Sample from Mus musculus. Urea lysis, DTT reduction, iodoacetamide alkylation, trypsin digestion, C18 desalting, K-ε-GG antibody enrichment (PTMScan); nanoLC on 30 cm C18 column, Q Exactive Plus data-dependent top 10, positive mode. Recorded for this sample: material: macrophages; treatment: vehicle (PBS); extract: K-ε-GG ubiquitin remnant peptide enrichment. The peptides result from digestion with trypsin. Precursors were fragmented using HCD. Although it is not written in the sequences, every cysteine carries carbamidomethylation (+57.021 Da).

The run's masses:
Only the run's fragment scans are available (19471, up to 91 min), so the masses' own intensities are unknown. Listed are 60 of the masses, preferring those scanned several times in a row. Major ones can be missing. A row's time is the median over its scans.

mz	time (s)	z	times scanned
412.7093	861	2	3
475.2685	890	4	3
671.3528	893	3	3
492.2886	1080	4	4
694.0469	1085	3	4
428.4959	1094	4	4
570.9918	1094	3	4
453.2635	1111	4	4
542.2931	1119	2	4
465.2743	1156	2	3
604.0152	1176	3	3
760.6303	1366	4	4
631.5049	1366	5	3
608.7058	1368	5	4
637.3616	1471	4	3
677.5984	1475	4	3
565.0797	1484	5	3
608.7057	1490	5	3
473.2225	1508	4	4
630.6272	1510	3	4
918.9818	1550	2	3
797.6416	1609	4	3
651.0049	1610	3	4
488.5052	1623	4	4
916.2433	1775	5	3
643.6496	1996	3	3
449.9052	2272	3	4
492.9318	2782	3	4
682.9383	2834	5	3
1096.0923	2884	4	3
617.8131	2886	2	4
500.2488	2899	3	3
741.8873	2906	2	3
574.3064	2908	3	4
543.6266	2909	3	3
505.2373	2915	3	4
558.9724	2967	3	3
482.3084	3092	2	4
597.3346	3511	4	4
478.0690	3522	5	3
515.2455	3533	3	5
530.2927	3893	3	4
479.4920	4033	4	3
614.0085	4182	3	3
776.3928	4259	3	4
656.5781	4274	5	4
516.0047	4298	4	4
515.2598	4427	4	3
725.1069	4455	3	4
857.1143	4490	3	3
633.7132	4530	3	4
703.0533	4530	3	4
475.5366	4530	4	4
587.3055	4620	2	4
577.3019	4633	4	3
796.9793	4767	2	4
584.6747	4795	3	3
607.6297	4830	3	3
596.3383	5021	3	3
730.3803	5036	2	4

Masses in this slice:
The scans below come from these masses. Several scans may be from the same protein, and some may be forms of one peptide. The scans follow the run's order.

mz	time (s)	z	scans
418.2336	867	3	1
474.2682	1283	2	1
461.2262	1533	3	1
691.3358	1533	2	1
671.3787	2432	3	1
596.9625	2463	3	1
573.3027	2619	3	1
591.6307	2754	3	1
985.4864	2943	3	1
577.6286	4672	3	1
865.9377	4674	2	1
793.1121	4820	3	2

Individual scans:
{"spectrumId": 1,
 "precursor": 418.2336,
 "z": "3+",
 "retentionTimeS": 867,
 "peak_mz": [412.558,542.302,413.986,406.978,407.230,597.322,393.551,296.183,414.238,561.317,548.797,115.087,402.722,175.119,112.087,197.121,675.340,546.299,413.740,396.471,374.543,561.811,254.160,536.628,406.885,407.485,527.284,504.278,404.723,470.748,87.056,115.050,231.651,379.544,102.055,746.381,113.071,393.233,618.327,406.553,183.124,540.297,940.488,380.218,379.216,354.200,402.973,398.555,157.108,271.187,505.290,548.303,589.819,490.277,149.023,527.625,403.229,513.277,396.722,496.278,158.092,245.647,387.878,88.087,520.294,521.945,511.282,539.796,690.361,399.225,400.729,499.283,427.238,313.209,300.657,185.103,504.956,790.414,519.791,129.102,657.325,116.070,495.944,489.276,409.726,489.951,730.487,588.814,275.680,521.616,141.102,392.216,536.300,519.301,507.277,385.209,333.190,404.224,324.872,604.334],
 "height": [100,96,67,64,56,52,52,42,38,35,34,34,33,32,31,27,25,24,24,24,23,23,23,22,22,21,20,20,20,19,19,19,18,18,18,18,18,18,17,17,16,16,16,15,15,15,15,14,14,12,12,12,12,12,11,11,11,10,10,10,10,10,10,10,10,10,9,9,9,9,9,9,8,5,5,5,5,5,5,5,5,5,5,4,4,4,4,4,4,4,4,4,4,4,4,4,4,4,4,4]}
Interpreted peaks: 102.055 [imm. E]; 112.087 [imm. R-NH3]; 157.108 [b2^2]; 158.092 [y1-NH3]; 175.119 [y1]; 197.121 [b3-NH3^2]; 245.647 [b4-NH3^2]; 254.160 [b4^2]; 296.183 [b2-NH3]; 313.209 [b2]; 354.200 [b6^2]; 393.233 [b3-NH3]; 412.558 [precursor-NH3^3]; 470.748 [y7^2]; 539.796 [b8^2]; 546.299 [y3]; 548.797 [y8^2]; 657.325 [y4-H2O]; 675.340 [y4]; 690.361 [b6-NH3]; 746.381 [y5]; 940.488 [y7]
Peptide: RRPPAEEK(+114.04)R
Certainty: 0.99
Source protein: Pleckstrin homology domain-containing family A member 2 (Plekha2, Q9ERS5)

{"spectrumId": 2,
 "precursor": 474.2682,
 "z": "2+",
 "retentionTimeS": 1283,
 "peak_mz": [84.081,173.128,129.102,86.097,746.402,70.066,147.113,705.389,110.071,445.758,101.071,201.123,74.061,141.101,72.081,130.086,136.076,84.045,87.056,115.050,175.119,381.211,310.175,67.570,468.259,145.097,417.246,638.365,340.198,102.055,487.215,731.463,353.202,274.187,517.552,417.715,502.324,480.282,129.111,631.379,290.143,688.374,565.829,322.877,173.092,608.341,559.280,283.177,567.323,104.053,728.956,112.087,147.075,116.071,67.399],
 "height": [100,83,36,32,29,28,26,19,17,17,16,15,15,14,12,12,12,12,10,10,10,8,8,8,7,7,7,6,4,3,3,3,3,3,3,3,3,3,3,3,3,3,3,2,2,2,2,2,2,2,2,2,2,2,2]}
Interpreted peaks: 70.066 [imm. P]; 72.081 [imm. V]; 84.045 [imm. Q-NH3]; 84.081 [imm. K-NH3]; 101.071 [imm. Q]; 129.102 [y1-H2O]; 130.086 [y1-NH3]; 136.076 [imm. Y]; 147.113 [y1]; 310.175 [y2]; 340.198 [b2]; 353.202 [y6^2]; 381.211 [y3]; 468.259 [b3]; 480.282 [y4]; 567.323 [b4]; 608.341 [y5]; 638.365 [b5]; 688.374 [y6-NH3]; 705.389 [y6]
Peptide: K(+114.04)PQVAYK
Certainty: 0.99
Source protein: Pleckstrin homology domain-containing family A member 2 (Plekha2, Q9ERS5)

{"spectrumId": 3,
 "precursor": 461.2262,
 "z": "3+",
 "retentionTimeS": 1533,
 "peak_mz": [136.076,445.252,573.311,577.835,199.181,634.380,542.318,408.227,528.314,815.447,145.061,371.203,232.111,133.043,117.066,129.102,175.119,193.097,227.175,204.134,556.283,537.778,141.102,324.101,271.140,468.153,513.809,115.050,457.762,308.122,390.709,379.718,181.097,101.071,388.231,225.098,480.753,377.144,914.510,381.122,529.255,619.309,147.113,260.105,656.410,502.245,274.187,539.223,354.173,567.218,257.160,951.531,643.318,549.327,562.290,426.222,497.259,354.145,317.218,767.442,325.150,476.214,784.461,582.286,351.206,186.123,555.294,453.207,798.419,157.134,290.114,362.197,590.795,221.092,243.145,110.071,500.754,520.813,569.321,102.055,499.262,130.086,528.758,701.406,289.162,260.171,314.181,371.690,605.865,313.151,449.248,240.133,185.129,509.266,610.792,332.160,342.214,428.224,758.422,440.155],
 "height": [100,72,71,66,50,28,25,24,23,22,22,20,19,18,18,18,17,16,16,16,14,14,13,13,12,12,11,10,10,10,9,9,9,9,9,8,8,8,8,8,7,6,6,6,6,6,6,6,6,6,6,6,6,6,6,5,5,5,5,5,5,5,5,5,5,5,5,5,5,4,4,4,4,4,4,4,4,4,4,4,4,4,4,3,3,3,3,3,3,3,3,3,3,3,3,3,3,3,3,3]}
Interpreted peaks: 101.071 [imm. Q]; 117.066 [a2]; 133.043 [imm. C(cam)]; 136.076 [imm. Y]; 145.061 [b2]; 175.119 [y1]; 193.097 [int. GY-CO]; 221.092 [int. GY]; 232.111 [int. CV-CO]; 257.160 [y2-NH3]; 260.105 [int. CV]; 271.140 [int. GNV]; 274.187 [y2]; 290.114 [b3-H2O]; 308.122 [b3]; 324.101 [int. YC]; 342.214 [int. VK(+114.04)]; 371.203 [y3-NH3]; 381.122 [int. GYC]; 388.231 [y3]; 408.227 [y6^2]; 428.224 [y4-NH3]; 445.252 [y4]; 449.248 [y7-NH3^2]; 457.762 [y7^2]; 468.153 [b4]; 502.245 [int. CVK(+114.04)]; 537.778 [y8^2]; 556.283 [y5-NH3]; 567.218 [b5]; 573.311 [y5]; 610.792 [y9-NH3^2]; 619.309 [y9^2]; 798.419 [y6-NH3]; 815.447 [y6]; 914.510 [y7]
Peptide: SGYCVK(+114.04)QGNVR
Certainty: 0.99
Source protein: Pleckstrin homology domain-containing family A member 2 (Plekha2, Q9ERS5)

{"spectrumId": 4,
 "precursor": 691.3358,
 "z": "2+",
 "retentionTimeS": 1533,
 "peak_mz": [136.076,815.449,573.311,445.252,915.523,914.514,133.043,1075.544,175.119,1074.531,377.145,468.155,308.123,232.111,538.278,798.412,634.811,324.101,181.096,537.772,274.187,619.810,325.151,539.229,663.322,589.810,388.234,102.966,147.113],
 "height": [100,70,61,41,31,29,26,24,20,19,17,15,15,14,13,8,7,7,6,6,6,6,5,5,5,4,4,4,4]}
The same neutral mass as scan 3, at another charge and at about the same time. The peaks in common include scan 3's y1, y2, y3, y4, y5, y6, y7 and y8^2.
Interpreted peaks: 133.043 [imm. C(cam)]; 136.076 [imm. Y]; 175.119 [y1]; 274.187 [y2]; 308.123 [b3]; 324.101 [int. YC]; 388.234 [y3]; 445.252 [y4]; 468.155 [b4]; 537.772 [y8^2]; 573.311 [y5]; 798.412 [y6-NH3]; 815.449 [y6]; 914.514 [y7]; 915.523 [y7 13C]
Peptide: SGYCVK(+114.04)QGNVR
Certainty: 0.99
Source protein: Pleckstrin homology domain-containing family A member 2 (Plekha2, Q9ERS5)

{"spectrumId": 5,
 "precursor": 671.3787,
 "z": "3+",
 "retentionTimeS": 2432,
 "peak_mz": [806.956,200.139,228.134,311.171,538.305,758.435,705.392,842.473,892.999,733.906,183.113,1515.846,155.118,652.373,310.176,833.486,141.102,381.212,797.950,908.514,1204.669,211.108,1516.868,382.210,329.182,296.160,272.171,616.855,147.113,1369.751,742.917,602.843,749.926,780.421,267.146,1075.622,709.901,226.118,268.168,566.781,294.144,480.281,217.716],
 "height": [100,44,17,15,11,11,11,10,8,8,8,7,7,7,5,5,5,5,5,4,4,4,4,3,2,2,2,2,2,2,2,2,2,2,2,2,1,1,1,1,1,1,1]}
Compared with scan 2, the neutral mass is about 1064.59 Da heavier. Recurring here: scan 2's y1, y2, y3, y4 and y6.
Interpreted peaks: 147.113 [y1]; 200.139 [a2]; 211.108 [b2-NH3]; 226.118 [int. PQ]; 228.134 [b2]; 296.160 [y5-NH3^2]; 310.176 [y2]; 311.171 [b3-H2O]; 329.182 [b3]; 381.212 [y3]; 382.210 [b4-H2O]; 480.281 [y4]; 602.843 [y9^2]; 705.392 [y6]; 709.901 [y11^2]; 758.435 [y12^2]; 780.421 [int. PPTLEK(+114.04)]; 797.950 [y13-H2O^2]; 806.956 [y13^2]; 833.486 [y7]; 842.473 [y14^2]; 892.999 [y15^2]; 1075.622 [y8]; 1204.669 [y9]; 1515.846 [y12]
Peptide: NLTAPPTLEK(+114.04)KPQVAYK
Certainty: 0.95
Source protein: Pleckstrin homology domain-containing family A member 2 (Plekha2, Q9ERS5)

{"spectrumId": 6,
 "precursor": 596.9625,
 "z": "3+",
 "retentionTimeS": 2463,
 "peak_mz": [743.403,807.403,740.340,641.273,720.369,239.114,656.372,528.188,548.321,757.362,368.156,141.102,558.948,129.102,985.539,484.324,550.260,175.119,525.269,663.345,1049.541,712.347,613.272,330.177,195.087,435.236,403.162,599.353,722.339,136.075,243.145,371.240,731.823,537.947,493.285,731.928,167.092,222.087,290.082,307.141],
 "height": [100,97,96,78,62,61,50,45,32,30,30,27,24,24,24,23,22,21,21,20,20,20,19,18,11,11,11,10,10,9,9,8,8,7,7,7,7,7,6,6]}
Interpreted peaks: 175.119 [y1]; 239.114 [b2]; 290.082 [int. EC]; 330.177 [int. K(+114.04)S]; 368.156 [b3]; 371.240 [y3-CH4SO]; 403.162 [int. ECL]; 435.236 [y3]; 484.324 [y4-CH4SO]; 525.269 [y8^2]; 528.188 [b4]; 548.321 [y4]; 599.353 [y5-CH4SO]; 613.272 [a5]; 641.273 [b5]; 656.372 [y6-CH4SO]; 663.345 [y5]; 712.347 [a6]; 720.369 [y6]; 722.339 [b6-H2O]; 740.340 [b6]; 743.403 [y7-CH4SO]; 807.403 [y7]; 985.539 [y8-CH4SO]; 1049.541 [y8]
Peptide: THECLVK(+114.04)SGDLLM(+15.99)R
Certainty: 0.99
Source protein: Pleckstrin homology domain-containing family A member 2 (Plekha2, Q9ERS5)

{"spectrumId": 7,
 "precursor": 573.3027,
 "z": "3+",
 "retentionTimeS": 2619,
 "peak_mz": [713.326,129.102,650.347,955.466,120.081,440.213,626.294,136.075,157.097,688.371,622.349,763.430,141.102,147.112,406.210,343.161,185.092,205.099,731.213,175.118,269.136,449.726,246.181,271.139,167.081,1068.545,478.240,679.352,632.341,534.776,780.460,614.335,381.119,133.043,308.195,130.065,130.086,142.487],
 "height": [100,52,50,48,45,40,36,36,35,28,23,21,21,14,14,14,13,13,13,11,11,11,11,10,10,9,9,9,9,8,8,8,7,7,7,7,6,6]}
Interpreted peaks: 129.102 [y1-H2O]; 130.086 [y1-NH3]; 133.043 [imm. C(cam)]; 136.075 [imm. Y]; 147.112 [y1]; 157.097 [a2]; 167.081 [b2-H2O]; 185.092 [b2]; 246.181 [y2]; 308.195 [int. PPL]; 343.161 [b4]; 381.119 [int. GYC]; 406.210 [y3]; 440.213 [b5]; 478.240 [y7^2]; 534.776 [y8^2]; 622.349 [a7]; 626.294 [y5]; 632.341 [b7-H2O]; 650.347 [b7]; 688.371 [y11^2]; 713.326 [y6]; 763.430 [b8]; 955.466 [y7]; 1068.545 [y8]
Peptide: PSTGPPLIK(+114.04)SGYCVK
Certainty: 0.99
Source protein: Pleckstrin homology domain-containing family A member 2 (Plekha2, Q9ERS5)

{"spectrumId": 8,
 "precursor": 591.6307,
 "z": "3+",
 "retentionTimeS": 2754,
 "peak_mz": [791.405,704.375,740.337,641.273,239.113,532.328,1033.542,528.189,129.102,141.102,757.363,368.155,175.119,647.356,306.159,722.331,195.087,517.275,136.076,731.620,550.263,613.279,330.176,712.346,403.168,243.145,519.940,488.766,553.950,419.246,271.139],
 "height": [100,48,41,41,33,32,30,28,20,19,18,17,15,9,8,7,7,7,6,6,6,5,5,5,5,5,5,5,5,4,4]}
Against scan 6, this peptide measures about 16.00 Da lighter. Shared peaks include that scan's b2, b3, b4, b5, b6 and y1. Shifted by that mass: that scan's y3 to 419.246, y4 to 532.328, y5 to 647.356, y6 to 704.375, y7 to 791.405.
Interpreted peaks: 175.119 [y1]; 239.113 [b2]; 306.159 [y2]; 330.176 [int. K(+114.04)S]; 368.155 [b3]; 419.246 [y3]; 517.275 [y8^2]; 528.189 [b4]; 532.328 [y4]; 613.279 [a5]; 641.273 [b5]; 647.356 [y5]; 704.375 [y6]; 712.346 [a6]; 722.331 [b6-H2O]; 740.337 [b6]; 791.405 [y7]; 1033.542 [y8]
Peptide: THECLVK(+114.04)SGDLLMR
Certainty: 0.99
Source protein: Pleckstrin homology domain-containing family A member 2 (Plekha2, Q9ERS5)

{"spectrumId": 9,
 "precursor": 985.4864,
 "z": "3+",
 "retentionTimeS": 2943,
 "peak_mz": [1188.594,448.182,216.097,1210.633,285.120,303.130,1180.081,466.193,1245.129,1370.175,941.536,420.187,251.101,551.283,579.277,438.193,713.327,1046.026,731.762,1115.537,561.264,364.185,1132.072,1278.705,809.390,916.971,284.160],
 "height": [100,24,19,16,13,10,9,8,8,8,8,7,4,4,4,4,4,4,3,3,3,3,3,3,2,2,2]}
Interpreted peaks: 216.097 [b2]; 251.101 [int. SY]; 285.120 [b3-H2O]; 303.130 [b3]; 364.185 [int. SYI]; 448.182 [b4-H2O]; 466.193 [b4]; 551.283 [a5]; 561.264 [b5-H2O]; 579.277 [b5]; 713.327 [y6]; 1046.026 [y18^2]; 1180.081 [y21-NH3^2]; 1188.594 [y21^2]; 1245.129 [y22^2]; 1370.175 [y24^2]
Peptide: SQSYIPTSGCRPSTGPPLIK(+114.04)SGYCVK
Certainty: 0.90
Source protein: Pleckstrin homology domain-containing family A member 2 (Plekha2, Q9ERS5)

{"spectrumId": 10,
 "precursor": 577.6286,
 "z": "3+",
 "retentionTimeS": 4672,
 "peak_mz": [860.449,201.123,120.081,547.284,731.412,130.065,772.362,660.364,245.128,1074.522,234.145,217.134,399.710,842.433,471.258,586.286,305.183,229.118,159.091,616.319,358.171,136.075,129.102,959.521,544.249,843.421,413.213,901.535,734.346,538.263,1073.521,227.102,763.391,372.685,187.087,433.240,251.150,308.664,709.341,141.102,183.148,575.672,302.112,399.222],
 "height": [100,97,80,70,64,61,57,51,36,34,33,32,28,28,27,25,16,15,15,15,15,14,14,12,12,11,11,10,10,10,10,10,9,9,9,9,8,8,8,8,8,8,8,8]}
Interpreted peaks: 129.102 [y1-H2O]; 159.091 [imm. W]; 201.123 [a2]; 229.118 [b2]; 234.145 [y2]; 302.112 [int. DW]; 305.183 [y3]; 358.171 [int. K(+114.04)D]; 433.240 [y4]; 471.258 [b3]; 544.249 [int. K(+114.04)DW]; 547.284 [y5]; 586.286 [b4]; 660.364 [y6]; 731.412 [y7]; 772.362 [b5]; 842.433 [y8-H2O]; 843.421 [y8-NH3]; 860.449 [y8]; 959.521 [y9]
Peptide: DLK(+114.04)DWVEALNQASK
Certainty: 0.99
Source protein: Pleckstrin homology domain-containing family A member 2 (Plekha2, Q9ERS5)
Likely interfering peptide: HLIDHFIPFLPLEYCHVR (4+), giving 251.150 [b2]; 616.319 [b5]; 734.346 [y5]; 763.391 [b6]; 1073.521 [y8]

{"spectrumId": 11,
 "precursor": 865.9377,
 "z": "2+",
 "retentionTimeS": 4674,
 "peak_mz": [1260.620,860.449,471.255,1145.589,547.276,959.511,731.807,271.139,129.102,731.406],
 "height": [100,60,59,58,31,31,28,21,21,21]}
The same neutral mass as scan 10, in a different charge state and at about the same time. Shared peaks include scan 10's b3, y5, y7, y8 and y9.
Interpreted peaks: 129.102 [y1-H2O]; 471.255 [b3]; 547.276 [y5]; 731.406 [y7]; 860.449 [y8]; 959.511 [y9]; 1145.589 [y10]; 1260.620 [y11]
Peptide: DLK(+114.04)DWVEALNQASK
Certainty: 0.90
Source protein: Pleckstrin homology domain-containing family A member 2 (Plekha2, Q9ERS5)

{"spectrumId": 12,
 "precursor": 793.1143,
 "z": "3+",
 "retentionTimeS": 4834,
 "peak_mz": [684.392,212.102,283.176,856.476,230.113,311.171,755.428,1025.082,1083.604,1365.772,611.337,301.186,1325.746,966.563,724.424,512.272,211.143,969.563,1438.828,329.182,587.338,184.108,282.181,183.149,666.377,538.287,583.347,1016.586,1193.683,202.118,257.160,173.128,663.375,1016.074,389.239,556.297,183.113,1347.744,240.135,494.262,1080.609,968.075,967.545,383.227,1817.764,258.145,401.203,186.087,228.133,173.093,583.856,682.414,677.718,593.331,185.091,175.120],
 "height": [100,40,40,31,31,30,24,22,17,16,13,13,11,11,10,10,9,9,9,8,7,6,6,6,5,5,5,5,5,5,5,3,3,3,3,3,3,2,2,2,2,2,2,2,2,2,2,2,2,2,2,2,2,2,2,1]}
Interpreted peaks: 173.093 [int. AT]; 183.149 [int. PL-CO]; 202.118 [a3]; 211.143 [int. PL]; 212.102 [b3-H2O]; 228.133 [int. NL]; 230.113 [b3]; 258.145 [y2-H2O]; 282.181 [int. PLA]; 301.186 [a4]; 311.171 [b4-H2O]; 329.182 [b4]; 383.227 [int. PLAT]; 389.239 [y3]; 401.203 [int. ATEV]; 512.272 [int. PLATE]; 538.287 [int. PPTLE]; 587.338 [y5]; 611.337 [int. PLATEV]; 663.375 [y11^2]; 666.377 [y6-H2O]; 684.392 [y6]; 755.428 [y7]; 856.476 [y8]; 967.545 [y17-H2O^2]; 969.563 [y9]; 1016.074 [y18-H2O^2]; 1025.082 [y18^2]; 1083.604 [y10]; 1325.746 [y11]; 1438.828 [y12]
Peptide: AGTVPLATEVLK(+114.04)NLTAPPTLEK
Certainty: 0.99
Source protein: Pleckstrin homology domain-containing family A member 2 (Plekha2, Q9ERS5)

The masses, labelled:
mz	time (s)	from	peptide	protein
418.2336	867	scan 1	RRPPAEEK(+114.04)R	Plekha2
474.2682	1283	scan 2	K(+114.04)PQVAYK	Plekha2
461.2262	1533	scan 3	SGYCVK(+114.04)QGNVR	Plekha2
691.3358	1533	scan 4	SGYCVK(+114.04)QGNVR	Plekha2
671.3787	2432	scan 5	NLTAPPTLEK(+114.04)KPQVAYK	Plekha2
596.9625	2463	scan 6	THECLVK(+114.04)SGDLLM(+15.99)R	Plekha2
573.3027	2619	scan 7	PSTGPPLIK(+114.04)SGYCVK	Plekha2
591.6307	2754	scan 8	THECLVK(+114.04)SGDLLMR	Plekha2
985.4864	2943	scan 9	SQSYIPTSGCRPSTGPPLIK(+114.04)SGYCVK	Plekha2
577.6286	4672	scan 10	DLK(+114.04)DWVEALNQASK	Plekha2
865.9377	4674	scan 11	DLK(+114.04)DWVEALNQASK	Plekha2
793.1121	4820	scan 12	AGTVPLATEVLK(+114.04)NLTAPPTLEK	Plekha2

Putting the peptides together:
- Scans 1, 2, 3, 4, 5, 6, 7, 8, 9, 10, 11 and 12: 9 peptides of Pleckstrin homology domain-containing family A member 2 (Plekha2, Q9ERS5). These scans cover residues 100-113, 119-147, 182-212, 250-263 and 334-342 of its 425 residues.